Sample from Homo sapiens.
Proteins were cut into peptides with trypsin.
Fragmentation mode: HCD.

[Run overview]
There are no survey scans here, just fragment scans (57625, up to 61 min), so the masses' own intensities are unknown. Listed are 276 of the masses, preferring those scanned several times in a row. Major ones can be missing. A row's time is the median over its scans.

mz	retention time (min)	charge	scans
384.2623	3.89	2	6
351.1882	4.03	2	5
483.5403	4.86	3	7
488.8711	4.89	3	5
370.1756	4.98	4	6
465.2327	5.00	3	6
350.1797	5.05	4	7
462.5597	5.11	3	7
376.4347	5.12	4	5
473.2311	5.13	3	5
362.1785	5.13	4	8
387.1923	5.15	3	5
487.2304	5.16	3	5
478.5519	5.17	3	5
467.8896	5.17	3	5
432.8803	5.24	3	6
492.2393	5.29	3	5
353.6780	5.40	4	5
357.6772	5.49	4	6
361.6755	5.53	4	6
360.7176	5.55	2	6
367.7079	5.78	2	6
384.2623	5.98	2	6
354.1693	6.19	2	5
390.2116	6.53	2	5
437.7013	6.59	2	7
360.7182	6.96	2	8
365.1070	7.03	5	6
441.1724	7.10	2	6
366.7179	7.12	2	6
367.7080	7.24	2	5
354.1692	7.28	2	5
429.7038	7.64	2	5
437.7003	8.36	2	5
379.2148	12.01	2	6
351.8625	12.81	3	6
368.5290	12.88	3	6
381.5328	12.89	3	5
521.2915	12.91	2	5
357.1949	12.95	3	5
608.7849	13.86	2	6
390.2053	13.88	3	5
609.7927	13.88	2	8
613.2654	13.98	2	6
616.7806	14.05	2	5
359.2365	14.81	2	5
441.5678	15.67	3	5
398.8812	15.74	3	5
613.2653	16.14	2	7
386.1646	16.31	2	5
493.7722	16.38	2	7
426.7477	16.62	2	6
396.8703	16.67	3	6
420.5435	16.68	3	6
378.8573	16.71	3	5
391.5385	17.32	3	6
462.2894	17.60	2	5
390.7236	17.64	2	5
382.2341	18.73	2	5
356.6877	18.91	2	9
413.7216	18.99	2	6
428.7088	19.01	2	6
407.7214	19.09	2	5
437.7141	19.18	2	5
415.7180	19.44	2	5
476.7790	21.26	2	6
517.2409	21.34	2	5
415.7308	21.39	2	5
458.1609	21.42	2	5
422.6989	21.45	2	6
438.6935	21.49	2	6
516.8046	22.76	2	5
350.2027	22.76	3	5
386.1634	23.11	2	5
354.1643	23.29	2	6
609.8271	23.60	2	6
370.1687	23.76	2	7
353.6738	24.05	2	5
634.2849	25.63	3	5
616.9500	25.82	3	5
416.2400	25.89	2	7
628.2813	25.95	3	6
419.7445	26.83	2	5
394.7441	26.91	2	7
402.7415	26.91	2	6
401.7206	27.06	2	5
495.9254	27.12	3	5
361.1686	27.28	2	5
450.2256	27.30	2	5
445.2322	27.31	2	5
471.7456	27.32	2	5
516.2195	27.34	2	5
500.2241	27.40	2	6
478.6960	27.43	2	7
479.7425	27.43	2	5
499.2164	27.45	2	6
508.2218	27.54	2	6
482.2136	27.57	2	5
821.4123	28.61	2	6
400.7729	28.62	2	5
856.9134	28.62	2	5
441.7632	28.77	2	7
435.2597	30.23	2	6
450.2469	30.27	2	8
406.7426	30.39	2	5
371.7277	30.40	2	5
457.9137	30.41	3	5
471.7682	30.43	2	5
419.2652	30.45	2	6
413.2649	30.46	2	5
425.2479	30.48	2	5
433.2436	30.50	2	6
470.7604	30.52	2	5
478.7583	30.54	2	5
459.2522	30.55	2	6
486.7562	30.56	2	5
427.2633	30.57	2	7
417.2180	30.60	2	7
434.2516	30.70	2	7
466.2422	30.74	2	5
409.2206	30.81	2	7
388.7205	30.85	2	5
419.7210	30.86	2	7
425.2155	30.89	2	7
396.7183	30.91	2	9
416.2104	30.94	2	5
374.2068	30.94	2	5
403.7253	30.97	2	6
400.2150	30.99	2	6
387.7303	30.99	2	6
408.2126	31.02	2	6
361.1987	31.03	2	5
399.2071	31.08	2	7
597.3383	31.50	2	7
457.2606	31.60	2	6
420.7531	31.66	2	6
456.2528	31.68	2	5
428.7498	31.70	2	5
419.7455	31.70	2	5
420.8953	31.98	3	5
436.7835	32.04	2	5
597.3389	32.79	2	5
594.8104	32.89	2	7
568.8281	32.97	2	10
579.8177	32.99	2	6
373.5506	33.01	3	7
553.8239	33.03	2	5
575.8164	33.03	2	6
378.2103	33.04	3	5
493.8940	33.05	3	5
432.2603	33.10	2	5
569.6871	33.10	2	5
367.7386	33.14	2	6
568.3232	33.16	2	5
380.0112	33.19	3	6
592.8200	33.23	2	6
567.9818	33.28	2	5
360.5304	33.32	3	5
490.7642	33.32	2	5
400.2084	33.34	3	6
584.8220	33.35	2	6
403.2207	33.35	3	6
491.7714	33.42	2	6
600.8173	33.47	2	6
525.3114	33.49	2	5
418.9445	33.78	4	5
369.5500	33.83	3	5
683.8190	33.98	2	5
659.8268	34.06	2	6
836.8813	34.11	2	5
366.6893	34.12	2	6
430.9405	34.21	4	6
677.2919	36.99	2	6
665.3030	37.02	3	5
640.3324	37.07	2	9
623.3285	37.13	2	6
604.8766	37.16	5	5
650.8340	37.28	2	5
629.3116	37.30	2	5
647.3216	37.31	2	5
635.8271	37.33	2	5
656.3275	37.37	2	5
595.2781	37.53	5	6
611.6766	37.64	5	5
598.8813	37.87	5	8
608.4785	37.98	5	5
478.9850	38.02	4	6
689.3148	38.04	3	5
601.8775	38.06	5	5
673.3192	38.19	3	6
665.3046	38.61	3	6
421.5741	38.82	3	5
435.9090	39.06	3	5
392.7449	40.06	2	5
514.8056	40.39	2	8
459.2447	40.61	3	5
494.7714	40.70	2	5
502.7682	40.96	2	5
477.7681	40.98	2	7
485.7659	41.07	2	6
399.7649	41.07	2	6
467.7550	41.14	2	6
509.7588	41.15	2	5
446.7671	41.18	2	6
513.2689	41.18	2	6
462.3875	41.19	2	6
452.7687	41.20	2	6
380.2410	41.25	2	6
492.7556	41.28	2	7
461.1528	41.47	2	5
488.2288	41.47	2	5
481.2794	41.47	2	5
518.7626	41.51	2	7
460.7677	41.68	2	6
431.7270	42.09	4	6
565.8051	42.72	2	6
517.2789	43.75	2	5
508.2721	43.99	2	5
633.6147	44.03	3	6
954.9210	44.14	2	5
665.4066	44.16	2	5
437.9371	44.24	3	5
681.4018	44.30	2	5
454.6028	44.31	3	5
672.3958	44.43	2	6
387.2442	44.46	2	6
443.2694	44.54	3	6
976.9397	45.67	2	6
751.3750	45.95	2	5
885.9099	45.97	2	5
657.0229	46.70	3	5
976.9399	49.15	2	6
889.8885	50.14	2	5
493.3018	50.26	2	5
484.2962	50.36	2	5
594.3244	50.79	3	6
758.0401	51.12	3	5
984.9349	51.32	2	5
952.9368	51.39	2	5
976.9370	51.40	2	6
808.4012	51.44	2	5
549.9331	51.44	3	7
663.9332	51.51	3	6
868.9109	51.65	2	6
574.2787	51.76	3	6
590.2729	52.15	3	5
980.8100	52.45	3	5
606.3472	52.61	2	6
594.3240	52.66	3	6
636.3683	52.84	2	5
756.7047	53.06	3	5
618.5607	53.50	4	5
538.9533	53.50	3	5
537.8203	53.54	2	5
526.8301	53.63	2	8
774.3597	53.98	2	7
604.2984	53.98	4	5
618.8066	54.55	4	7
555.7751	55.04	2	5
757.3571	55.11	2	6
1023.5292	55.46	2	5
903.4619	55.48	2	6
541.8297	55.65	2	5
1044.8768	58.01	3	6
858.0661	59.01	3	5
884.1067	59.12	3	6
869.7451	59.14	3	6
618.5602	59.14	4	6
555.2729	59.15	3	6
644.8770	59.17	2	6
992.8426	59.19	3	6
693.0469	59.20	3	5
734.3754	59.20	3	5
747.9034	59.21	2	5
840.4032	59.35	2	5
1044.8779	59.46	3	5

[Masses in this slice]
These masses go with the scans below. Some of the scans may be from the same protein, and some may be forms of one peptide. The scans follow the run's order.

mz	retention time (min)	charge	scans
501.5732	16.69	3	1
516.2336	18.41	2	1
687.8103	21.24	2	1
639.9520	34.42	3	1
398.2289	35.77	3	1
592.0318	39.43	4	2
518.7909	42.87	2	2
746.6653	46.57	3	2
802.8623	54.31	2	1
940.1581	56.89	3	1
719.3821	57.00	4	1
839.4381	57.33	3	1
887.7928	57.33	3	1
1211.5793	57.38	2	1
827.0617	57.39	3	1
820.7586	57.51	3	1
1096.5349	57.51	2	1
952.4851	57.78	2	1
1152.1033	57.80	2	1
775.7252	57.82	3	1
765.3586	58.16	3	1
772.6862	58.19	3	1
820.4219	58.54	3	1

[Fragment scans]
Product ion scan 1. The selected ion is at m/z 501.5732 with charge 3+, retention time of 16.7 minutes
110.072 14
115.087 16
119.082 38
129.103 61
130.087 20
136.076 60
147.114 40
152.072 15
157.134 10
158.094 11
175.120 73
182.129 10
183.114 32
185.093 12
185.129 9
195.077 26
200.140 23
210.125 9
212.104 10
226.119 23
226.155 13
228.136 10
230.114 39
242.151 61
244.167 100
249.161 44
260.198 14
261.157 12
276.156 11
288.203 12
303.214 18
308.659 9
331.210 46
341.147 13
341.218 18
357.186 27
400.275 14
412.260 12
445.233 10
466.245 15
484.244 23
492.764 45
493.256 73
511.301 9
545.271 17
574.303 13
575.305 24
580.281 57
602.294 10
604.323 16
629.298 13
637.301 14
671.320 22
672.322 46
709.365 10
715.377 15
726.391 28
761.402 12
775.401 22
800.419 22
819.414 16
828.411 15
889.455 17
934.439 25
Marked peaks:
| m/z | ion |
|---|---|
| 129.103 | y1-H2O |
| 130.087 | y1-NH3 |
| 147.114 | y1 |
| 212.104 | b2-H2O |
| 230.114 | b2 |
| 303.214 | y2 |
| 580.281 | y9++ |
| 604.323 | y4 |
| 637.301 | y10++ |
| 819.414 | y6 |
| 934.439 | y7 |
Top candidate: TQNPQDSQWDRK [near certain, 99%]
From: Cyclic GMP-AMP synthase (CGAS, Q8N884)

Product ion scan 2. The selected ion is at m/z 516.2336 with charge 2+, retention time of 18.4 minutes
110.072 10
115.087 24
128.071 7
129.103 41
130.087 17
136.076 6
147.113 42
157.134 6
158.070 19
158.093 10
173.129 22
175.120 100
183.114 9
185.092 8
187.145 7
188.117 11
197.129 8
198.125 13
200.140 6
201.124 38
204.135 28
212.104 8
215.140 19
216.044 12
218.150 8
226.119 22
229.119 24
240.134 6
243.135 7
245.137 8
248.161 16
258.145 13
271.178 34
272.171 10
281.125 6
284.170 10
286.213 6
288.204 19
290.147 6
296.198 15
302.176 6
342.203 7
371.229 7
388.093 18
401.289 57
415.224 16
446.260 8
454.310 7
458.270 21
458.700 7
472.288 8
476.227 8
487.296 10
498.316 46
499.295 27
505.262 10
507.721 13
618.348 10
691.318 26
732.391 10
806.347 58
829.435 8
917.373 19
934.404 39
Marked peaks:
| m/z | ion |
|---|---|
| 158.093 | y1-NH3 |
| 175.120 | y1 |
| 198.125 | a2 |
| 226.119 | b2 |
| 290.147 | y2 |
| 458.700 | y7-H2O++ |
| 476.227 | y3 |
| 507.721 | precursor-NH3++ |
| 691.318 | y5 |
| 806.347 | y6 |
| 917.373 | y7-NH3 |
| 934.404 | y7 |
Top candidate: PQDSQWDR [near certain, 99%]
From: Cyclic GMP-AMP synthase (CGAS, Q8N884)

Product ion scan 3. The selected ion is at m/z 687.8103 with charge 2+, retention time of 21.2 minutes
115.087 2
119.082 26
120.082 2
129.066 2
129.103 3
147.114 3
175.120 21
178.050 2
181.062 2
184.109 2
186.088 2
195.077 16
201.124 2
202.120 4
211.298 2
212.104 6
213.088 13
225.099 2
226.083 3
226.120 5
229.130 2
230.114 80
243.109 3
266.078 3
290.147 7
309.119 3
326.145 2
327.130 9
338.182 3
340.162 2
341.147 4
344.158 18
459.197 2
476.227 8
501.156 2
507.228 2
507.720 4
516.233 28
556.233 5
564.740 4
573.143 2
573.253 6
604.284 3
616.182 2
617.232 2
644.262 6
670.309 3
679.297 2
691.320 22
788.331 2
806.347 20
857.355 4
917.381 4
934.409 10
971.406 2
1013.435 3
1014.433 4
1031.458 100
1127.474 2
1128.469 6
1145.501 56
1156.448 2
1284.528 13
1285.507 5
Compared with scan 1, the neutral mass is about 128.09 Da lighter. Shared peaks include scan 1's b2. Shifted by that mass, divided by the ion's charge: scan 1's y2 to 175.120 (y1 here), y4 to 476.227 (y3 here), y6 to 691.320 (y5 here), y7 to 806.347 (y6 here), y9++ to 516.233 (y8++ here).
Marked peaks:
| m/z | ion |
|---|---|
| 175.120 | y1 |
| 202.120 | a2 |
| 212.104 | b2-H2O |
| 213.088 | b2-NH3 |
| 226.120 | int PQ |
| 230.114 | b2 |
| 243.109 | int QN |
| 290.147 | y2 |
| 326.145 | b3-H2O |
| 327.130 | b3-NH3 |
| 340.162 | int QNP |
| 341.147 | int PQD |
| 344.158 | b3 |
| 459.197 | y3-NH3 |
| 476.227 | y3 |
| 507.228 | y8-H2O++ |
| 507.720 | y8-NH3++ |
| 516.233 | y8++ |
| 564.740 | y9-NH3++ |
| 573.253 | y9++ |
| 604.284 | y4 |
| 679.297 | precursor-NH3++ |
| 691.320 | y5 |
| 788.331 | y6-H2O |
| 806.347 | y6 |
| 917.381 | y7-NH3 |
| 934.409 | y7 |
| 1014.433 | y8-NH3 |
| 1031.458 | y8 |
| 1128.469 | y9-NH3 |
| 1145.501 | y9 |
Top candidate: TQNPQDSQWDR [near certain, 99%]
From: Cyclic GMP-AMP synthase (CGAS, Q8N884)

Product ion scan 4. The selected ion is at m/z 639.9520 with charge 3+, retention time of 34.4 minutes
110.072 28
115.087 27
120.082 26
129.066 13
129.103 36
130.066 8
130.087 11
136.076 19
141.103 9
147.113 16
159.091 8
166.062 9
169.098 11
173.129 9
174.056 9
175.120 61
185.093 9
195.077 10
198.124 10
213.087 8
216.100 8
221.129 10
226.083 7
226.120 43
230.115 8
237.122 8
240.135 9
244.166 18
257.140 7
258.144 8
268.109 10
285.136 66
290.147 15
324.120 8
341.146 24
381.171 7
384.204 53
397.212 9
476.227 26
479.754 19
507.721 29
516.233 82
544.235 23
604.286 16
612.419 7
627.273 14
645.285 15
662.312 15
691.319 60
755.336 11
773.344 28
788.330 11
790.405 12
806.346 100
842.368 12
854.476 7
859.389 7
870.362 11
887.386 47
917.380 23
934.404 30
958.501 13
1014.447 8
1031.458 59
Against scan 3, this peptide measures about 543.23 Da heavier. Shared peaks include scan 3's y2, y3, y4, y5, y6, y7, y8 and y8++. Moved by the same mass: scan 3's b2 to 773.344 (b6 here), b3 to 887.386 (b7 here).
Marked peaks:
| m/z | ion |
|---|---|
| 110.072 | imm. H |
| 120.082 | imm. F |
| 159.091 | imm. W |
| 175.120 | y1 |
| 198.124 | int PQ-CO |
| 216.100 | int SQ |
| 226.120 | int PQ |
| 230.115 | int TQ |
| 257.140 | a2 |
| 285.136 | b2 |
| 290.147 | y2 |
| 341.146 | int PQD |
| 384.204 | b3 |
| 476.227 | y3 |
| 507.721 | y8-NH3++ |
| 516.233 | y8++ |
| 544.235 | b4 |
| 604.286 | y4 |
| 627.273 | b5-H2O |
| 645.285 | b5 |
| 691.319 | y5 |
| 755.336 | b6-H2O |
| 773.344 | b6 |
| 788.330 | y6-H2O |
| 806.346 | y6 |
| 859.389 | a7 |
| 870.362 | b7-NH3 |
| 887.386 | b7 |
| 917.380 | y7-NH3 |
| 934.404 | y7 |
| 1031.458 | y8 |
Top candidate: FHVC(cam)TQNPQDSQWDR [near certain, 99%]
From: Cyclic GMP-AMP synthase (CGAS, Q8N884)

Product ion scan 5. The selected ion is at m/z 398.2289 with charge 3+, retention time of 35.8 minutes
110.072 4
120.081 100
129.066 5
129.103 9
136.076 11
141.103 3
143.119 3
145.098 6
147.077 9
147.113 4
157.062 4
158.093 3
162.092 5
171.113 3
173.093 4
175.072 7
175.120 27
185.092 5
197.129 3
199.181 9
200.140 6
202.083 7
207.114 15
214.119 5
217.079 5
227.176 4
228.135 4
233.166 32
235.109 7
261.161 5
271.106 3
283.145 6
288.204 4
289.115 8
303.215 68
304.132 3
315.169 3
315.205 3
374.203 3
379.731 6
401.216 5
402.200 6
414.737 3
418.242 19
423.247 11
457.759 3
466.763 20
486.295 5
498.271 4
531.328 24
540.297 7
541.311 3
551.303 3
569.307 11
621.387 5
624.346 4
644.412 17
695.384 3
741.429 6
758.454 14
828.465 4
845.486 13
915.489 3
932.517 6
Marked peaks:
| m/z | ion |
|---|---|
| 120.081 | imm. F |
| 147.077 | int SS-CO |
| 157.062 | int SS-H2O |
| 158.093 | y1-NH3 |
| 175.072 | int SS |
| 175.120 | y1 |
| 199.181 | int LI-CO |
| 200.140 | int NL-CO |
| 202.083 | int SN |
| 207.114 | int FS-CO |
| 227.176 | int LI |
| 228.135 | int NL |
| 233.166 | a2 |
| 235.109 | int FS |
| 261.161 | b2 |
| 271.106 | int SSN-H2O |
| 289.115 | int SSN |
| 303.215 | y2 |
| 315.169 | int SNL |
| 379.731 | y6++ |
| 401.216 | y3-NH3 |
| 402.200 | int SSNL |
| 414.737 | y7-NH3++ |
| 418.242 | y3 |
| 423.247 | y7++ |
| 457.759 | y8-H2O++ |
| 466.763 | y8++ |
| 531.328 | y4 |
| 540.297 | y9++ |
| 644.412 | y5 |
| 741.429 | y6-NH3 |
| 758.454 | y6 |
| 828.465 | y7-NH3 |
| 845.486 | y7 |
| 915.489 | y8-NH3 |
| 932.517 | y8 |
Top candidate: LFSSNLIDKR [near certain, 99%]
From: Cyclic GMP-AMP synthase (CGAS, Q8N884)

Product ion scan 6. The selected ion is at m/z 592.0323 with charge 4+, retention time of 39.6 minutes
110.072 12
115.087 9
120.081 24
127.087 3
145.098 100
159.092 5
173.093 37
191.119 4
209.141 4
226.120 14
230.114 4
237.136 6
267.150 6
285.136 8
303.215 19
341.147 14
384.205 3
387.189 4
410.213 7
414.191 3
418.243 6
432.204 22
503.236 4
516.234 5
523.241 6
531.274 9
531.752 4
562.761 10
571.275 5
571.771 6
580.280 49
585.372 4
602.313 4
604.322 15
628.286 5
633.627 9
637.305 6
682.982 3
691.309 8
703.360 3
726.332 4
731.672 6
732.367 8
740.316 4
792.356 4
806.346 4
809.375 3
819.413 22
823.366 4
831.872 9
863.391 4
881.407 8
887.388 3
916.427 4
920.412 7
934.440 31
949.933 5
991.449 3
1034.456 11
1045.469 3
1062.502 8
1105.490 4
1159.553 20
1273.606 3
Against scan 1, the neutral mass is about 862.40 Da heavier. Shared peaks include that scan's y2, y4, y6, y7, y9++ and y10++.
Marked peaks:
| m/z | ion |
|---|---|
| 110.072 | imm. H |
| 120.081 | imm. F |
| 145.098 | a2 |
| 159.092 | imm. W |
| 173.093 | b2 |
| 209.141 | int HV-CO |
| 226.120 | int PQ |
| 230.114 | int TQ |
| 237.136 | int HV |
| 285.136 | int FH |
| 303.215 | y2 |
| 341.147 | int PQD |
| 384.205 | int FHV |
| 387.189 | y9+++ |
| 410.213 | y6++ |
| 418.243 | y3 |
| 432.204 | int FFH |
| 523.241 | y8-NH3++ |
| 531.274 | int FFHV |
| 531.752 | y8++ |
| 571.275 | y9-H2O++ |
| 571.771 | y9-NH3++ |
| 580.280 | y9++ |
| 604.322 | y4 |
| 633.627 | y15+++ |
| 637.305 | y10++ |
| 703.360 | b6 |
| 731.672 | y17+++ |
| 819.413 | y6 |
| 823.366 | y13-NH3++ |
| 831.872 | y13++ |
| 863.391 | b7 |
| 881.407 | y14++ |
| 916.427 | y7-H2O |
| 934.440 | y7 |
| 949.933 | y15++ |
| 1045.469 | y8-NH3 |
| 1062.502 | y8 |
| 1159.553 | y9 |
| 1273.606 | y10 |
Top candidate: TAFFHVC(cam)TQNPQDSQWDRK [very likely, 90%]
From: Cyclic GMP-AMP synthase (CGAS, Q8N884)

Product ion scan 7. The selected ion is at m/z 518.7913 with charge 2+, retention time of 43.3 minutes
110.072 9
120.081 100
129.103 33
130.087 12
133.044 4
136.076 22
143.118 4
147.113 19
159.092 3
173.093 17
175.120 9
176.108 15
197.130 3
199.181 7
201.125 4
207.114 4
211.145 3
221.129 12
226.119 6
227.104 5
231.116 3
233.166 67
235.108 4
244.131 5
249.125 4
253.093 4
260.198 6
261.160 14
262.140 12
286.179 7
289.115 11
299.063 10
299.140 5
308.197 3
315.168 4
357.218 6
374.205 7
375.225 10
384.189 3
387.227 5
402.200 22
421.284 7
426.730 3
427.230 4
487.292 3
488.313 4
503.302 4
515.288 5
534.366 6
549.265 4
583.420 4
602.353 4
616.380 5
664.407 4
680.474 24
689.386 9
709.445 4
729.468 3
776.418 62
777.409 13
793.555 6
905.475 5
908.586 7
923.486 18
Relative to scan 5, this peptide measures about 156.10 Da lighter. Recurring here: that scan's b2. Shifted by that mass: scan 5's y2 to 147.113 (y1 here), y3 to 262.140 (y2 here), y4 to 375.225 (y3 here), y5 to 488.313 (y4 here), y6 to 602.353 (y5 here).
Marked peaks:
| m/z | ion |
|---|---|
| 120.081 | imm. F |
| 129.103 | y1-H2O |
| 130.087 | y1-NH3 |
| 147.113 | y1 |
| 207.114 | int FS-CO |
| 233.166 | a2 |
| 235.108 | int FS |
| 244.131 | y2-H2O |
| 261.160 | b2 |
| 262.140 | y2 |
| 289.115 | int SSN |
| 315.168 | int SNL |
| 357.218 | y3-H2O |
| 375.225 | y3 |
| 402.200 | int SSNL |
| 488.313 | y4 |
| 549.265 | b5 |
| 602.353 | y5 |
| 689.386 | y6 |
| 776.418 | y7 |
| 905.475 | y8-H2O |
| 923.486 | y8 |
Top candidate: LFSSNLIDK [near certain, 99%]
From: Cyclic GMP-AMP synthase (CGAS, Q8N884)

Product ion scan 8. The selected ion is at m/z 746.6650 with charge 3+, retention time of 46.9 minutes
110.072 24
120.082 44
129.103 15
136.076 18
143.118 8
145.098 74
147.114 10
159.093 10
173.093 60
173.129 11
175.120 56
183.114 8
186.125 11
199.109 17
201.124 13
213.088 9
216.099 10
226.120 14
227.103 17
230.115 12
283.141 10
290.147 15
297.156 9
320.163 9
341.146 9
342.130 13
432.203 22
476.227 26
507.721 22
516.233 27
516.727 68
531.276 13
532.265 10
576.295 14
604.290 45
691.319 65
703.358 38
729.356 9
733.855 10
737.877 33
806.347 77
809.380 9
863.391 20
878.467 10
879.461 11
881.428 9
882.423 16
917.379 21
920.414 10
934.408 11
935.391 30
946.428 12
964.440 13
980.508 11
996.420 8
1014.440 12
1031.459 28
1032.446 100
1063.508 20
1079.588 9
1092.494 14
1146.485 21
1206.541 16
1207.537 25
Against scan 6, the neutral mass is about 127.13 Da lighter. Recurring here: that scan's b2, b6 and b7. Moved by the same mass, divided by the ion's charge: scan 6's y8 to 935.391 (y7 here), y9 to 1032.446 (y8 here), y9++ to 516.727 (y8++ here), y10 to 1146.485 (y9 here).
Marked peaks:
| m/z | ion |
|---|---|
| 110.072 | imm. H |
| 120.082 | imm. F |
| 145.098 | a2 |
| 159.093 | imm. W |
| 173.093 | b2 |
| 175.120 | y1 |
| 199.109 | int PQ(deam)-CO |
| 216.099 | int SQ |
| 227.103 | int PQ(deam) |
| 230.115 | int TQ |
| 290.147 | y2 |
| 320.163 | b3 |
| 341.146 | int NPQ(deam) |
| 342.130 | int PQ(deam)D |
| 432.203 | b7++ |
| 476.227 | y3 |
| 507.721 | y8-H2O++ |
| 516.727 | y8++ |
| 531.276 | int FFHV |
| 576.295 | a5 |
| 604.290 | b5 |
| 691.319 | y5 |
| 703.358 | b6 |
| 806.347 | y6 |
| 863.391 | b7 |
| 917.379 | y7-H2O |
| 935.391 | y7 |
| 946.428 | b8-H2O |
| 964.440 | b8 |
| 1014.440 | y8-H2O |
| 1032.446 | y8 |
| 1092.494 | b9 |
| 1146.485 | y9 |
| 1206.541 | b10 |
Top candidate: TAFFHVC(cam)TQNPQ(deam)DSQWDR [likely, 70%]; TAFFHVC(cam)TQN(deam)PQDSQWDR [long shot, 25%]
Localization is not certain.
From: Cyclic GMP-AMP synthase (CGAS, Q8N884)

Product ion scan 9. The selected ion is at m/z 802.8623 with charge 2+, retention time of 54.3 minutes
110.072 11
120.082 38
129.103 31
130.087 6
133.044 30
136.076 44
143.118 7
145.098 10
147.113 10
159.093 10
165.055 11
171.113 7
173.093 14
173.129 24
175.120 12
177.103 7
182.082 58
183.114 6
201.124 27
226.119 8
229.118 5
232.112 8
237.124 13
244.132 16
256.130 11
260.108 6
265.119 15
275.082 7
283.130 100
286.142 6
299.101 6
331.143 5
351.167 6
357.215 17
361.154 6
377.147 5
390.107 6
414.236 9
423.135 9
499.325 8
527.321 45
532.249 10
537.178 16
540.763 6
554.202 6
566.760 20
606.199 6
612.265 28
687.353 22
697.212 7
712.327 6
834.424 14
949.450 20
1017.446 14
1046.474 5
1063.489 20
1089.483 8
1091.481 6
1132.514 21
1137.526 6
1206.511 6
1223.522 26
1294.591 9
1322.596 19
Marked peaks:
| m/z | ion |
|---|---|
| 120.082 | imm. F |
| 133.044 | imm. C(cam) |
| 136.076 | imm. Y |
| 143.118 | int LG-CO |
| 171.113 | int LG |
| 173.129 | int VT-CO |
| 182.082 | y1 |
| 183.114 | int VT-H2O |
| 201.124 | int VT |
| 226.119 | b2-H2O |
| 229.118 | int DL |
| 232.112 | int C(cam)V-CO |
| 244.132 | b2 |
| 260.108 | int C(cam)V |
| 265.119 | y2-H2O |
| 275.082 | int NC(cam) |
| 283.130 | y2 |
| 286.142 | int DLG |
| 331.143 | int GLC(cam) |
| 357.215 | b3 |
| 361.154 | int C(cam)VT |
| 377.147 | int FDN |
| 390.107 | int DNC(cam) |
| 414.236 | b4 |
| 423.135 | int C(cam)FD |
| 499.325 | a5 |
| 527.321 | b5 |
| 532.249 | b9++ |
| 537.178 | int C(cam)FDN |
| 612.265 | b10++ |
| 687.353 | b6 |
| 712.327 | b12++ |
| 834.424 | b7 |
| 949.450 | b8 |
| 1046.474 | b9-NH3 |
| 1063.489 | b9 |
| 1223.522 | b10 |
| 1294.591 | a11 |
| 1322.596 | b11 |
Top candidate: KDLGLC(cam)FDNC(cam)VTY [near certain, 99%]
From: Cyclic GMP-AMP synthase (CGAS, Q8N884)

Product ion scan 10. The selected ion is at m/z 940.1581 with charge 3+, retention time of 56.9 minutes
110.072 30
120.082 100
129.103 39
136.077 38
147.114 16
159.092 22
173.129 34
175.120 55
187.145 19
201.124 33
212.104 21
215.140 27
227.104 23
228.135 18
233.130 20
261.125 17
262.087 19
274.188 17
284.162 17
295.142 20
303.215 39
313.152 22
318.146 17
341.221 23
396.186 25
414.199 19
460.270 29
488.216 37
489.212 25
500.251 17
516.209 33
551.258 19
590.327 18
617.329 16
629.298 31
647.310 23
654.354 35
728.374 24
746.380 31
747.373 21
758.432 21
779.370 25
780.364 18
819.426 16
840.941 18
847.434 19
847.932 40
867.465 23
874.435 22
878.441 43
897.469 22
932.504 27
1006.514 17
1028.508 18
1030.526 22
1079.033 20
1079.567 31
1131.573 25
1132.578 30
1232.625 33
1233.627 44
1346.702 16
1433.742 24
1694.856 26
Marked peaks:
| m/z | ion |
|---|---|
| 120.082 | imm. F |
| 136.077 | imm. Y |
| 175.120 | y1 |
| 303.215 | y2 |
| 341.221 | int NLI |
| 654.354 | y11++ |
| 747.373 | b12-H2O++ |
| 840.941 | y14++ |
| 878.441 | b7 |
| 897.469 | y15++ |
| 932.504 | y8 |
| 1079.033 | b18-H2O++ |
| 1079.567 | y9 |
Top candidate: TEKLENYFIPEFN(deam)LFSSNLIDKR [long shot, 30%]; other [likely, 70%]
From: Cyclic GMP-AMP synthase (CGAS, Q8N884), if the peptide is right

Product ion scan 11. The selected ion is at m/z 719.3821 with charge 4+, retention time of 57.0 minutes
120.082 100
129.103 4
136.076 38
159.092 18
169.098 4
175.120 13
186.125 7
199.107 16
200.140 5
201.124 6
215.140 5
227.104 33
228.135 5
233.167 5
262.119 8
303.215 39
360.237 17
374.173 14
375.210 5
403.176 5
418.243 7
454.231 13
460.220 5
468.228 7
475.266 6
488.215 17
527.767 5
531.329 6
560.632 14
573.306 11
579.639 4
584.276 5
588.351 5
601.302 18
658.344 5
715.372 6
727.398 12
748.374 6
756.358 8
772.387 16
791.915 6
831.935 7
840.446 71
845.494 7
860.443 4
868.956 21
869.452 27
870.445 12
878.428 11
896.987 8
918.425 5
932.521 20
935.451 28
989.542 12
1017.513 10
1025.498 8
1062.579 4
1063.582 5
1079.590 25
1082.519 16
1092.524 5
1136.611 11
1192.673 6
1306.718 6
Marked peaks:
| m/z | ion |
|---|---|
| 120.082 | imm. F |
| 136.076 | imm. Y |
| 175.120 | y1 |
| 199.107 | int PE-CO |
| 200.140 | int NL-CO |
| 227.104 | int PE |
| 228.135 | int NL |
| 262.119 | int FN |
| 303.215 | y2 |
| 374.173 | int PEF |
| 418.243 | y3 |
| 468.228 | b7++ |
| 488.215 | int PEFN |
| 531.329 | y4 |
| 560.632 | y14+++ |
| 601.302 | int PEFNL |
| 658.344 | b5 |
| 727.398 | y12++ |
| 748.374 | int PEFNLF |
| 772.387 | b6 |
| 791.915 | y13++ |
| 831.935 | y14-NH3++ |
| 840.446 | y14++ |
| 845.494 | y7 |
| 896.987 | y15++ |
| 918.425 | b7-NH3 |
| 932.521 | y8 |
| 935.451 | b7 |
| 1079.590 | y9 |
| 1082.519 | b8 |
| 1192.673 | y10 |
| 1306.718 | y11 |
Top candidate: TEK(cam)LENYFIPEFNLFSSNLIDKR [long shot, 25%]; (cam)-TEKLENYFIPEFNLFSSNLIDKR [long shot, 5%]; other [likely, 70%]
Localization is not certain.
From: Cyclic GMP-AMP synthase (CGAS, Q8N884), if the peptide is right

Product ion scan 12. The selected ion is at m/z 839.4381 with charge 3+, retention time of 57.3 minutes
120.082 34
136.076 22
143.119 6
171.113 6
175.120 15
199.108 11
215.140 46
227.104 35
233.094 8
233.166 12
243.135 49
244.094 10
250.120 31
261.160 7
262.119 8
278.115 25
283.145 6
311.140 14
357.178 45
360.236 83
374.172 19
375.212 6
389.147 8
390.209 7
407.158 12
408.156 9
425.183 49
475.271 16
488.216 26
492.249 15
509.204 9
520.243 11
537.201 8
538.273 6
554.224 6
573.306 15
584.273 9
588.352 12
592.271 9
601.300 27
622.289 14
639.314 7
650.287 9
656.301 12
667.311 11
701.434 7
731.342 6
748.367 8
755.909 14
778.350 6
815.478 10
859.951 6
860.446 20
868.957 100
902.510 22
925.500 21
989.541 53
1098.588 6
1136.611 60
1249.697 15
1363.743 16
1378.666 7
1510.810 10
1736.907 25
Marked peaks:
| m/z | ion |
|---|---|
| 120.082 | imm. F |
| 136.076 | imm. Y |
| 175.120 | y1 |
| 199.108 | int PE-CO |
| 215.140 | a2 |
| 227.104 | int PE |
| 233.166 | int FI-CO |
| 243.135 | b2 |
| 244.094 | int EN |
| 250.120 | int NY-CO |
| 261.160 | int FI |
| 262.119 | int FN |
| 278.115 | int NY |
| 283.145 | int YF-CO |
| 311.140 | int YF |
| 357.178 | b3 |
| 360.236 | y2 |
| 374.172 | int PEF |
| 389.147 | int ENY-H2O |
| 407.158 | int ENY |
| 425.183 | int NYF |
| 488.216 | int PEFN |
| 492.249 | a4 |
| 520.243 | b4 |
| 538.273 | int NYFI |
| 554.224 | int ENYF |
| 588.352 | y4 |
| 601.300 | int PEFNL |
| 639.314 | a5 |
| 650.287 | b5-NH3 |
| 667.311 | b5 |
| 701.434 | y5 |
| 748.367 | int PEFNLF |
| 755.909 | y12++ |
| 815.478 | y6 |
| 859.951 | y14-H2O++ |
| 860.446 | y14-NH3++ |
| 868.957 | y14++ |
| 902.510 | y7 |
| 925.500 | y15++ |
| 989.541 | y8 |
| 1136.611 | y9 |
| 1249.697 | y10 |
| 1363.743 | y11 |
| 1510.810 | y12 |
| 1736.907 | y14 |
Top candidate: LENYFIPEFNLFSSNLIDK(cam)R [very likely, 90%]
From: Cyclic GMP-AMP synthase (CGAS, Q8N884)

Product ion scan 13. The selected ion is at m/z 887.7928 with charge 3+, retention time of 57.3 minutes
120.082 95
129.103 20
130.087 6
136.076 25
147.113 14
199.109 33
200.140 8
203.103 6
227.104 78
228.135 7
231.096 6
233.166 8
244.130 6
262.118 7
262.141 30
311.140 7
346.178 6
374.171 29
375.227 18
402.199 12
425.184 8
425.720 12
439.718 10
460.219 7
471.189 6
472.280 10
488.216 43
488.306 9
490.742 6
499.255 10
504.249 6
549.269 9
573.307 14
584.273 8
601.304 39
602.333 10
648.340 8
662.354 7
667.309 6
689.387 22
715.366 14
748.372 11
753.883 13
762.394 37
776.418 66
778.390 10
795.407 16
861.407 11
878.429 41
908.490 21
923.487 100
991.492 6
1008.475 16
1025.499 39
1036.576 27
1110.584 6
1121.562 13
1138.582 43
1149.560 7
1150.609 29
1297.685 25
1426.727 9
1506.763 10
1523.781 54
Relative to scan 7, the neutral mass is about 1624.79 Da heavier. The peaks in common include that scan's y1, y2, y3, y4, y6, y7 and y8.
Marked peaks:
| m/z | ion |
|---|---|
| 120.082 | imm. F |
| 129.103 | y1-H2O |
| 130.087 | y1-NH3 |
| 136.076 | imm. Y |
| 147.113 | y1 |
| 199.109 | int PE-CO |
| 200.140 | int NL-CO |
| 203.103 | a2 |
| 227.104 | int PE |
| 228.135 | int NL |
| 231.096 | b2 |
| 244.130 | y2-H2O |
| 262.118 | int FN |
| 262.141 | y2 |
| 311.140 | int YF |
| 374.171 | int PEF |
| 375.227 | y3 |
| 402.199 | int SSNL |
| 425.184 | int NYF |
| 439.718 | b7++ |
| 472.280 | b4 |
| 488.216 | int PEFN |
| 488.306 | y4 |
| 504.249 | b8-H2O++ |
| 601.304 | int PEFNL |
| 689.387 | y6 |
| 715.366 | b6 |
| 748.372 | int PEFNLF |
| 753.883 | y13-NH3++ |
| 762.394 | y13++ |
| 776.418 | y7 |
| 861.407 | b7-NH3 |
| 878.429 | b7 |
| 923.487 | y8 |
| 1008.475 | b8-NH3 |
| 1025.499 | b8 |
| 1036.576 | y9 |
| 1110.584 | a9 |
| 1121.562 | b9-NH3 |
| 1138.582 | b9 |
| 1150.609 | y10 |
| 1297.685 | y11 |
| 1426.727 | y12 |
| 1506.763 | y13-NH3 |
| 1523.781 | y13 |
Top candidate: TEKLENYFIPEFNLFSSNLIDK [near certain, 99%]
From: Cyclic GMP-AMP synthase (CGAS, Q8N884)

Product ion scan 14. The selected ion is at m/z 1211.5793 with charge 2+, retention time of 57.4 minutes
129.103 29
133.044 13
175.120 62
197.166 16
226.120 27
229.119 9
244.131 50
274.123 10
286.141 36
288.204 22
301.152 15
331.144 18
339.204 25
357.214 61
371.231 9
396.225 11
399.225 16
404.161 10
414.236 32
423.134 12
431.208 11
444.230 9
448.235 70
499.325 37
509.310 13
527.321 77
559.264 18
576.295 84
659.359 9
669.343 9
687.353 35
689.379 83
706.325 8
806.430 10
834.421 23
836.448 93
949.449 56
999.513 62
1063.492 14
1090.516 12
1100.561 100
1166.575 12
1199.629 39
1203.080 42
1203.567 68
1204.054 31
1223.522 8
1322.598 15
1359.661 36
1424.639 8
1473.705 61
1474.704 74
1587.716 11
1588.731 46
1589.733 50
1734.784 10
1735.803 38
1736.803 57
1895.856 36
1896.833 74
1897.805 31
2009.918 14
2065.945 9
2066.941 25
Against scan 9, this peptide measures about 817.43 Da heavier. Shared peaks include that scan's b4, b5, b6, b7, b8, b9, b10 and b11. Shifted by that mass: that scan's y1 to 999.513 (y7 here), y2 to 1100.561 (y8 here).
Marked peaks:
| m/z | ion |
|---|---|
| 133.044 | imm. C(cam) |
| 175.120 | y1 |
| 226.120 | b2-H2O |
| 229.119 | int DL |
| 244.131 | b2 |
| 274.123 | int LC(cam) |
| 286.141 | int DLG |
| 288.204 | y2 |
| 331.144 | int GLC(cam) |
| 339.204 | b3-H2O |
| 357.214 | b3 |
| 396.225 | b4-H2O |
| 399.225 | int DLGL |
| 414.236 | b4 |
| 423.134 | int C(cam)FD |
| 431.208 | y3-NH3 |
| 444.230 | int LGLC(cam) |
| 448.235 | y3 |
| 499.325 | a5 |
| 509.310 | b5-H2O |
| 527.321 | b5 |
| 559.264 | y4-NH3 |
| 576.295 | y4 |
| 659.359 | a6 |
| 669.343 | b6-H2O |
| 687.353 | b6 |
| 689.379 | y5 |
| 806.430 | a7 |
| 834.421 | b7 |
| 836.448 | y6 |
| 949.449 | b8 |
| 999.513 | y7 |
| 1063.492 | b9 |
| 1100.561 | y8 |
| 1199.629 | y9 |
| 1223.522 | b10 |
| 1322.598 | b11 |
| 1359.661 | y10 |
| 1473.705 | y11 |
| 1474.704 | y11 iso1 |
| 1588.731 | y12 |
| 1589.733 | y12 iso1 |
| 1735.803 | y13 |
| 1736.803 | y13 iso1 |
| 2065.945 | y16 |
Top candidate: KDLGLC(cam)FDNC(cam)VTYFLQC(cam)LR [near certain, 99%]
From: Cyclic GMP-AMP synthase (CGAS, Q8N884)

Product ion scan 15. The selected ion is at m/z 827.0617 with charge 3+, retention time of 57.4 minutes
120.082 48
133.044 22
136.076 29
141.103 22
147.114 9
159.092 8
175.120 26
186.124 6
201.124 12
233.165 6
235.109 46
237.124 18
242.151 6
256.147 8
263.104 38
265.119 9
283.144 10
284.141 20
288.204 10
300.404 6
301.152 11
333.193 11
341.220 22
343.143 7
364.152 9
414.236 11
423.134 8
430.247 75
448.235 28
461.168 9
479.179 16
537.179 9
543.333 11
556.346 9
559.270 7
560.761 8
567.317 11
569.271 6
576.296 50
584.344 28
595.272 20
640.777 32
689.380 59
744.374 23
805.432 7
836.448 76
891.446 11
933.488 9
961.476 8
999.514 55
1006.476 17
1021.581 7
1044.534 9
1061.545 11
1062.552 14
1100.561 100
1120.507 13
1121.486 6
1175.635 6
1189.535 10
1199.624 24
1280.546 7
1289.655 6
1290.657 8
Relative to scan 14, this peptide measures about 57.02 Da heavier. The peaks in common include scan 14's y2, y3, y4, y5, y6, y7, y8 and y9. Shifted by that mass: scan 14's b2 to 301.152, b3 to 414.236, b5 to 584.344, b6 to 744.374, b7 to 891.446.
Marked peaks:
| m/z | ion |
|---|---|
| 120.082 | imm. F |
| 133.044 | imm. C(cam) |
| 136.076 | imm. Y |
| 175.120 | y1 |
| 201.124 | int VT |
| 235.109 | int FD-CO |
| 237.124 | int TY-CO |
| 242.151 | int LQ |
| 263.104 | int FD |
| 265.119 | int TY |
| 283.144 | b2-H2O |
| 288.204 | y2 |
| 301.152 | b2 |
| 414.236 | b3 |
| 423.134 | int C(cam)FD |
| 448.235 | y3 |
| 537.179 | int C(cam)FDN |
| 556.346 | a5 |
| 559.270 | y4-NH3 |
| 560.761 | b9++ |
| 567.317 | b5-NH3 |
| 576.296 | y4 |
| 584.344 | b5 |
| 640.777 | b10++ |
| 689.380 | y5 |
| 744.374 | b6 |
| 836.448 | y6 |
| 891.446 | b7 |
| 999.514 | y7 |
| 1006.476 | b8 |
| 1100.561 | y8 |
| 1120.507 | b9 |
| 1199.624 | y9 |
| 1280.546 | b10 |
Top candidate: K(cam)DLGLC(cam)FDNC(cam)VTYFLQC(cam)LR [likely, 65%]; (cam)-KDLGLC(cam)FDNC(cam)VTYFLQC(cam)LR [long shot, 25%]
Localization is not certain.
From: Cyclic GMP-AMP synthase (CGAS, Q8N884)

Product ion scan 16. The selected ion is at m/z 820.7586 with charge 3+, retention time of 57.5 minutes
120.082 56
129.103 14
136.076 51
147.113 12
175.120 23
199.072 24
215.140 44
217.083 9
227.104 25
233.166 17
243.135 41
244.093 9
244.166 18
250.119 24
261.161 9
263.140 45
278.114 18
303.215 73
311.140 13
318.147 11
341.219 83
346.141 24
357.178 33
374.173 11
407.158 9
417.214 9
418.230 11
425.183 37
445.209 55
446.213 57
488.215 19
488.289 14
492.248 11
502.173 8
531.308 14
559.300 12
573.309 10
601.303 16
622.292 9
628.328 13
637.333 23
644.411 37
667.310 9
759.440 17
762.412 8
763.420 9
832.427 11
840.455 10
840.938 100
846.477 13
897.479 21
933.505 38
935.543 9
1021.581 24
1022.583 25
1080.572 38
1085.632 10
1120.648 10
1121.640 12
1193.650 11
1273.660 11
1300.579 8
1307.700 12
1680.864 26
Relative to scan 12, this peptide measures about 56.04 Da lighter. Recurring here: that scan's b2, b3, b5 and y1. Shifted by that mass: that scan's y6 to 759.440, y7 to 846.477, y8 to 933.505, y9 to 1080.572, y10 to 1193.650.
Marked peaks:
| m/z | ion |
|---|---|
| 120.082 | imm. F |
| 136.076 | imm. Y |
| 175.120 | y1 |
| 215.140 | a2 |
| 227.104 | int PE |
| 233.166 | int FI-CO |
| 243.135 | b2 |
| 244.093 | int EN |
| 250.119 | int NY-CO |
| 261.161 | int FI |
| 278.114 | int NY |
| 303.215 | y2 |
| 311.140 | int YF |
| 357.178 | b3 |
| 374.173 | int PEF |
| 407.158 | int ENY |
| 425.183 | int NYF |
| 488.215 | int PEFN |
| 601.303 | int PEFNL |
| 644.411 | y5 |
| 667.310 | b5 |
| 759.440 | y6 |
| 832.427 | y14-NH3++ |
| 840.938 | y14++ |
| 846.477 | y7 |
| 897.479 | y15++ |
| 933.505 | y8 |
| 1080.572 | y9 |
| 1193.650 | y10 |
| 1307.700 | y11 |
| 1680.864 | y14 |
Top candidate: LENYFIPEFNLFSSN(deam)LIDKR [near certain, 99%]
From: Cyclic GMP-AMP synthase (CGAS, Q8N884)

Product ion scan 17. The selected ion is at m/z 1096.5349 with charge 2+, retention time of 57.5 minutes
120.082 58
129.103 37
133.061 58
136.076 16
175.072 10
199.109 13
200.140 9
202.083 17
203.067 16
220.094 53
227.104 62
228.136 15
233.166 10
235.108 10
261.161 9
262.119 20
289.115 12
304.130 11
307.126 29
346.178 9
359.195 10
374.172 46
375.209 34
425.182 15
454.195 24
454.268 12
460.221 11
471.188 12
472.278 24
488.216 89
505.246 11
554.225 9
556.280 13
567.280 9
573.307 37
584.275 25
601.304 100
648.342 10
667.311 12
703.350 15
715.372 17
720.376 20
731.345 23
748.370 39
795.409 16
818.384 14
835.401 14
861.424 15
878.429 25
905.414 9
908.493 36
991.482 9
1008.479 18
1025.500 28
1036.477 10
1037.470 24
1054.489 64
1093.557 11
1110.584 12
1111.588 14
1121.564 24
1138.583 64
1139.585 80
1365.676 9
Relative to scan 13, this peptide measures about 469.30 Da lighter. Shared peaks include scan 13's b4, b6, b7, b8 and b9. Shifted by that mass: scan 13's y7 to 307.126 (y3 here), y8 to 454.195 (y4 here), y9 to 567.280 (y5 here), y13 to 1054.489 (y9 here).
Marked peaks:
| m/z | ion |
|---|---|
| 120.082 | imm. F |
| 133.061 | y1 |
| 136.076 | imm. Y |
| 202.083 | y2-H2O |
| 203.067 | y2-NH3 |
| 220.094 | y2 |
| 289.115 | y3-H2O |
| 307.126 | y3 |
| 359.195 | b3 |
| 374.172 | int PEF |
| 425.182 | int NYF |
| 454.195 | y4 |
| 454.268 | b4-H2O |
| 472.278 | b4 |
| 488.216 | int PEFN |
| 554.225 | int ENYF |
| 567.280 | y5 |
| 601.304 | int PEFNL |
| 715.372 | b6 |
| 748.370 | int PEFNLF |
| 861.424 | b14-NH3++ |
| 878.429 | b7 |
| 1008.479 | b8-NH3 |
| 1025.500 | b8 |
| 1036.477 | y9-H2O |
| 1037.470 | y9-NH3 |
| 1054.489 | y9 |
| 1110.584 | a9 |
| 1111.588 | a9 iso1 |
| 1121.564 | b9-NH3 |
| 1138.583 | b9 |
| 1139.585 | b9 iso1 |
Top candidate: TEKLENYFIPEFNLFSSN [near certain, 99%]
From: Cyclic GMP-AMP synthase (CGAS, Q8N884)

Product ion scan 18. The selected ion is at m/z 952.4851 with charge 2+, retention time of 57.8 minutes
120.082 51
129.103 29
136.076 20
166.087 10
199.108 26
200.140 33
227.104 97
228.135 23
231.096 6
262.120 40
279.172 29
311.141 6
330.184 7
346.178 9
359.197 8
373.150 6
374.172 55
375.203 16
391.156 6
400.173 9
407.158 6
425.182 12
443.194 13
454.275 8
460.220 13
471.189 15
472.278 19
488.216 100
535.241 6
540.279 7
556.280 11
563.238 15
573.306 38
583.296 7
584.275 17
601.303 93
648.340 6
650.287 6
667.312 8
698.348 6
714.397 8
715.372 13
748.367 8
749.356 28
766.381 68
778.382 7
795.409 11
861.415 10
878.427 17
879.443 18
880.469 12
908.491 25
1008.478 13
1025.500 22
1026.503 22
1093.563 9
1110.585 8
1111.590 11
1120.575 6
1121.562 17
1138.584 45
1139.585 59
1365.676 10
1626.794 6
Relative to scan 17, the neutral mass is about 288.10 Da lighter. Recurring here: that scan's b3, b4, b6, b7, b8 and b9. Moved by the same mass: that scan's y9 to 766.381 (y6 here).
Marked peaks:
| m/z | ion |
|---|---|
| 120.082 | imm. F |
| 136.076 | imm. Y |
| 166.087 | y1 |
| 231.096 | b2 |
| 279.172 | y2 |
| 359.197 | b3 |
| 374.172 | int PEF |
| 375.203 | y3-H2O |
| 407.158 | int ENY |
| 425.182 | int NYF |
| 472.278 | b4 |
| 488.216 | int PEFN |
| 540.279 | y4 |
| 601.303 | int PEFNL |
| 698.348 | b6-NH3 |
| 715.372 | b6 |
| 748.367 | y6-H2O |
| 749.356 | y6-NH3 |
| 766.381 | y6 |
| 878.427 | b7 |
| 1008.478 | b8-NH3 |
| 1025.500 | b8 |
| 1026.503 | b8 iso1 |
| 1110.585 | a9 |
| 1120.575 | b9-H2O |
| 1121.562 | b9-NH3 |
| 1138.584 | b9 |
| 1139.585 | b9 iso1 |
Top candidate: TEKLENYFIPEFNLF [near certain, 99%]
From: Cyclic GMP-AMP synthase (CGAS, Q8N884)

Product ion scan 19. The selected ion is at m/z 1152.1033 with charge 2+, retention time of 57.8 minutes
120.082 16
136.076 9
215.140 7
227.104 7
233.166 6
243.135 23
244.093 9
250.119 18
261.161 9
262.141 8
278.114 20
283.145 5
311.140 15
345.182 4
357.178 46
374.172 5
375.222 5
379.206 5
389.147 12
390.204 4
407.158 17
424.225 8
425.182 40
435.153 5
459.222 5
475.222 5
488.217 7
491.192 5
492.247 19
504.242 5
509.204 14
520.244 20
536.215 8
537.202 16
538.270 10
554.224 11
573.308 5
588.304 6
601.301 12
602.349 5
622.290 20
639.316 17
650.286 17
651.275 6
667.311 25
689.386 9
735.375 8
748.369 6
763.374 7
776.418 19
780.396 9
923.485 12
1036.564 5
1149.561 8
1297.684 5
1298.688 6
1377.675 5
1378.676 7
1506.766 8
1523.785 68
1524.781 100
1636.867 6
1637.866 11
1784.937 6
Relative to scan 12, this peptide measures about 213.10 Da lighter. Shared peaks include that scan's b2, b3, b4 and b5. Shifted by that mass: that scan's y12 to 1297.684 (y11 here), y14 to 1523.785 (y13 here).
Marked peaks:
| m/z | ion |
|---|---|
| 120.082 | imm. F |
| 136.076 | imm. Y |
| 215.140 | a2 |
| 243.135 | b2 |
| 262.141 | y2 |
| 357.178 | b3 |
| 374.172 | int PEF |
| 375.222 | y3 |
| 389.147 | int ENY-H2O |
| 407.158 | int ENY |
| 424.225 | int YFI |
| 425.182 | int NYF |
| 488.217 | int PEFN |
| 492.247 | a4 |
| 520.244 | b4 |
| 538.270 | int NYFI |
| 554.224 | int ENYF |
| 601.301 | int PEFNL |
| 602.349 | y5 |
| 639.316 | a5 |
| 650.286 | b5-NH3 |
| 667.311 | b5 |
| 689.386 | y6 |
| 748.369 | int PEFNLF |
| 763.374 | b6-NH3 |
| 776.418 | y7 |
| 780.396 | b6 |
| 923.485 | y8 |
| 1036.564 | y9 |
| 1297.684 | y11 |
| 1298.688 | y11 iso1 |
| 1506.766 | y13-NH3 |
| 1523.785 | y13 |
| 1524.781 | y13 iso1 |
| 1636.867 | y14 |
| 1637.866 | y14 iso1 |
Top candidate: LENYFIPEFNLFSSNLIDK [very likely, 90%]
From: Cyclic GMP-AMP synthase (CGAS, Q8N884)

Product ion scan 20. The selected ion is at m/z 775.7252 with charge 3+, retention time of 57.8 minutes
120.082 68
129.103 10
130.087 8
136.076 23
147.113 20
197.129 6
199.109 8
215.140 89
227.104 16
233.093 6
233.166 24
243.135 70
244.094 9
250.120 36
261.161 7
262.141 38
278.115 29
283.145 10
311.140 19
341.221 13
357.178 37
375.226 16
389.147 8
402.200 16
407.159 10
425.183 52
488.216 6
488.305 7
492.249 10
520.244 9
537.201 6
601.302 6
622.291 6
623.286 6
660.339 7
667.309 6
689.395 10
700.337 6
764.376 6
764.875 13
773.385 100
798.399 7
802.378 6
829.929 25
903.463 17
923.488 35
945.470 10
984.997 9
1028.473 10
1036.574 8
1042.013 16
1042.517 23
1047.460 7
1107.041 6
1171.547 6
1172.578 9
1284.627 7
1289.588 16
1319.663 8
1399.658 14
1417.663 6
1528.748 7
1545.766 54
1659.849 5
Marked peaks: no assignments
Top candidate: no reliable match

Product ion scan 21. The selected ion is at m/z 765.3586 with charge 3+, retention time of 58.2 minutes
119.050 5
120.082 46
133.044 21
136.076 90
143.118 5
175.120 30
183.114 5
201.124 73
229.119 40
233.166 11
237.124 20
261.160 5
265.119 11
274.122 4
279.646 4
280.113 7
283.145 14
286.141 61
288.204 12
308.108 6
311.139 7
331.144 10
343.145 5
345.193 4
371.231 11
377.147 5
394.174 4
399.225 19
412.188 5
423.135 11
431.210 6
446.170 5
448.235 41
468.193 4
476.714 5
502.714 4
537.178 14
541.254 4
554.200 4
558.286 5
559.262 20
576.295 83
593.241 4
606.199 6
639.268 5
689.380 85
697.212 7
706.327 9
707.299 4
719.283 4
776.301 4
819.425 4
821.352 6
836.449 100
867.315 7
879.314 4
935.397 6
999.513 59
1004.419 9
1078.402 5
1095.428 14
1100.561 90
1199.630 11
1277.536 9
Relative to scan 14, this peptide measures about 128.09 Da lighter. The peaks in common include that scan's y2, y3, y4, y5, y6, y7, y8 and y9. Moved by the same mass: scan 14's b3 to 229.119 (b2 here), b4 to 286.141 (b3 here), b5 to 399.225 (b4 here), b6 to 559.262 (b5 here), b7 to 706.327 (b6 here).
Marked peaks:
| m/z | ion |
|---|---|
| 120.082 | imm. F |
| 133.044 | imm. C(cam) |
| 136.076 | imm. Y |
| 175.120 | y1 |
| 201.124 | a2 |
| 229.119 | b2 |
| 233.166 | int FL-CO |
| 237.124 | int TY-CO |
| 261.160 | int FL |
| 265.119 | int TY |
| 274.122 | int LC(cam) |
| 280.113 | int C(cam)F-CO |
| 283.145 | int YF-CO |
| 286.141 | b3 |
| 288.204 | y2 |
| 308.108 | int C(cam)F |
| 311.139 | int YF |
| 331.144 | int GLC(cam) |
| 345.193 | y5++ |
| 371.231 | a4 |
| 377.147 | int FDN |
| 399.225 | b4 |
| 412.188 | int TYF |
| 423.135 | int C(cam)FD |
| 431.210 | y3-NH3 |
| 448.235 | y3 |
| 537.178 | int C(cam)FDN |
| 558.286 | y4-H2O |
| 559.262 | b5 |
| 576.295 | y4 |
| 689.380 | y5 |
| 706.327 | b6 |
| 819.425 | y6-NH3 |
| 821.352 | b7 |
| 836.449 | y6 |
| 935.397 | b8 |
| 999.513 | y7 |
| 1078.402 | b9-NH3 |
| 1095.428 | b9 |
| 1100.561 | y8 |
| 1199.630 | y9 |
| 1277.536 | b11-H2O |
Top candidate: DLGLC(cam)FDNC(cam)VTYFLQC(cam)LR [near certain, 99%]
From: Cyclic GMP-AMP synthase (CGAS, Q8N884)

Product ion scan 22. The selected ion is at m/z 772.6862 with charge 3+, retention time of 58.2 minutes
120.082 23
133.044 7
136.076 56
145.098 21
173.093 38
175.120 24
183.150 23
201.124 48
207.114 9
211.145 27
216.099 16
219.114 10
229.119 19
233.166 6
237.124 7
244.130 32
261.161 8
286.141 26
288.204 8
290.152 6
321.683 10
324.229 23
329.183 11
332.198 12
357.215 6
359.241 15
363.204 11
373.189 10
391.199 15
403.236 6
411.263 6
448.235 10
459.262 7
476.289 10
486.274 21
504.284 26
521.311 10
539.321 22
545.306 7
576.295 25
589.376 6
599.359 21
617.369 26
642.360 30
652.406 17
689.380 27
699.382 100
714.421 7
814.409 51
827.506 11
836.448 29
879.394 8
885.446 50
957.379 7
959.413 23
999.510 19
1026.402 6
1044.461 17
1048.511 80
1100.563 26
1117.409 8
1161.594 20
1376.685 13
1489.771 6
Compared with scan 21, the neutral mass is about 21.98 Da heavier. Recurring here: that scan's y1, y2, y3, y4, y5, y6, y7 and y8. Shifted by that mass: that scan's b8 to 957.379, b9 to 1117.409.
Marked peaks:
| m/z | ion |
|---|---|
| 120.082 | imm. F |
| 133.044 | imm. C(cam) |
| 136.076 | imm. Y |
| 175.120 | y1 |
| 201.124 | a2 |
| 229.119 | b2 |
| 286.141 | b3 |
| 288.204 | y2 |
| 448.235 | y3 |
| 576.295 | y4 |
| 689.380 | y5 |
| 836.448 | y6 |
| 879.394 | y13++ |
| 957.379 | b8 |
| 959.413 | y14++ |
| 999.510 | y7 |
| 1044.461 | y16++ |
| 1100.563 | y8 |
| 1117.409 | b9 |
Top candidate: DLGLC(cam)FDNC(cam)VTYFLQC(cam)LR with a sodium ion in place of a proton (+21.982 Da) (unlocalised) [very likely, 90%]
From: Cyclic GMP-AMP synthase (CGAS, Q8N884)

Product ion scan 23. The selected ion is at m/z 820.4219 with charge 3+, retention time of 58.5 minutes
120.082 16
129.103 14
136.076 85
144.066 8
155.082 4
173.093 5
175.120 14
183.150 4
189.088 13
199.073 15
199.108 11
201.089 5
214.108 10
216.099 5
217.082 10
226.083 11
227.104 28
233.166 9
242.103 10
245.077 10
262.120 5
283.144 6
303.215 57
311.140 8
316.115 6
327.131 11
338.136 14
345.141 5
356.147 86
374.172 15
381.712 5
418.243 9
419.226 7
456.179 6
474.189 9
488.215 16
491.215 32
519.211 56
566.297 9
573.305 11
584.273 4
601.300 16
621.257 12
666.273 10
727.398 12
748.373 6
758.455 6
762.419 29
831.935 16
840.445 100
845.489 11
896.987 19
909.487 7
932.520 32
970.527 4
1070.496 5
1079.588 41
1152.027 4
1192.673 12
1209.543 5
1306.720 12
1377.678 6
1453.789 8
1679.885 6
Against scan 12, this peptide measures about 57.05 Da lighter. Recurring here: that scan's y1. Shifted by that mass, divided by the ion's charge: that scan's y10 to 1192.673, y11 to 1306.720, y12 to 1453.789, y12++ to 727.398, y14 to 1679.885.
Marked peaks:
| m/z | ion |
|---|---|
| 120.082 | imm. F |
| 136.076 | imm. Y |
| 175.120 | y1 |
| 199.108 | int PE-CO |
| 227.104 | int PE |
| 262.120 | int FN |
| 283.144 | int YF-CO |
| 303.215 | y2 |
| 311.140 | int YF |
| 374.172 | int PEF |
| 418.243 | y3 |
| 488.215 | int PEFN |
| 601.300 | int PEFNL |
| 727.398 | y12++ |
| 748.373 | int PEFNLF |
| 758.455 | y6 |
| 831.935 | y14-NH3++ |
| 840.445 | y14++ |
| 845.489 | y7 |
| 896.987 | y15++ |
| 932.520 | y8 |
| 970.527 | y16++ |
| 1079.588 | y9 |
| 1192.673 | y10 |
| 1306.720 | y11 |
| 1453.789 | y12 |
| 1679.885 | y14 |
Top candidate: LENYFIPEFNLFSSNLIDKR [very likely, 90%]
From: Cyclic GMP-AMP synthase (CGAS, Q8N884)

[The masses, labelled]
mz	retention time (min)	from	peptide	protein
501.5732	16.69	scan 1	TQNPQDSQWDRK	CGAS
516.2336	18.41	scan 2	PQDSQWDR	CGAS
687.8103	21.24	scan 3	TQNPQDSQWDR	CGAS
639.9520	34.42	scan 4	FHVC(cam)TQNPQDSQWDR	CGAS
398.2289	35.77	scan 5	LFSSNLIDKR	CGAS
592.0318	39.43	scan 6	TAFFHVC(cam)TQNPQDSQWDRK	CGAS
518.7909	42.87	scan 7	LFSSNLIDK	CGAS
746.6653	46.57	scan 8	TAFFHVC(cam)TQNPQ(deam)DSQWDR (site uncertain)	CGAS
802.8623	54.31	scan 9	KDLGLC(cam)FDNC(cam)VTY	CGAS
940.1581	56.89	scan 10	TEKLENYFIPEFN(deam)LFSSNLIDKR (only a guess)	CGAS, if the peptide is right
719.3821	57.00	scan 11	TEK(cam)LENYFIPEFNLFSSNLIDKR (only a guess)	CGAS, if the peptide is right
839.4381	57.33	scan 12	LENYFIPEFNLFSSNLIDK(cam)R	CGAS
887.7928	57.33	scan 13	TEKLENYFIPEFNLFSSNLIDK	CGAS
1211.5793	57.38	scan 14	KDLGLC(cam)FDNC(cam)VTYFLQC(cam)LR	CGAS
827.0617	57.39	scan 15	K(cam)DLGLC(cam)FDNC(cam)VTYFLQC(cam)LR (site uncertain)	CGAS
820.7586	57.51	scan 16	LENYFIPEFNLFSSN(deam)LIDKR	CGAS
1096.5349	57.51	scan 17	TEKLENYFIPEFNLFSSN	CGAS
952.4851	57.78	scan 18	TEKLENYFIPEFNLF	CGAS
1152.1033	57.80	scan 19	LENYFIPEFNLFSSNLIDK	CGAS
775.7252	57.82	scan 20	unknown	-
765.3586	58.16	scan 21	DLGLC(cam)FDNC(cam)VTYFLQC(cam)LR	CGAS
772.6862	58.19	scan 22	DLGLC(cam)FDNC(cam)VTYFLQC(cam)LR with a sodium ion in place of a proton (+21.982 Da) (unlocalised)	CGAS
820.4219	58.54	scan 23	LENYFIPEFNLFSSNLIDKR	CGAS

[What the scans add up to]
- Scans 1, 2, 3, 4, 5, 6, 7, 8, 9, 12, 13, 14, 15, 16, 17, 18, 19, 21, 22 and 23: 16 peptides of Cyclic GMP-AMP synthase (CGAS, Q8N884). These scans cover residues 440-499 of its 522 residues. Scans 10 and 11 may belong here too.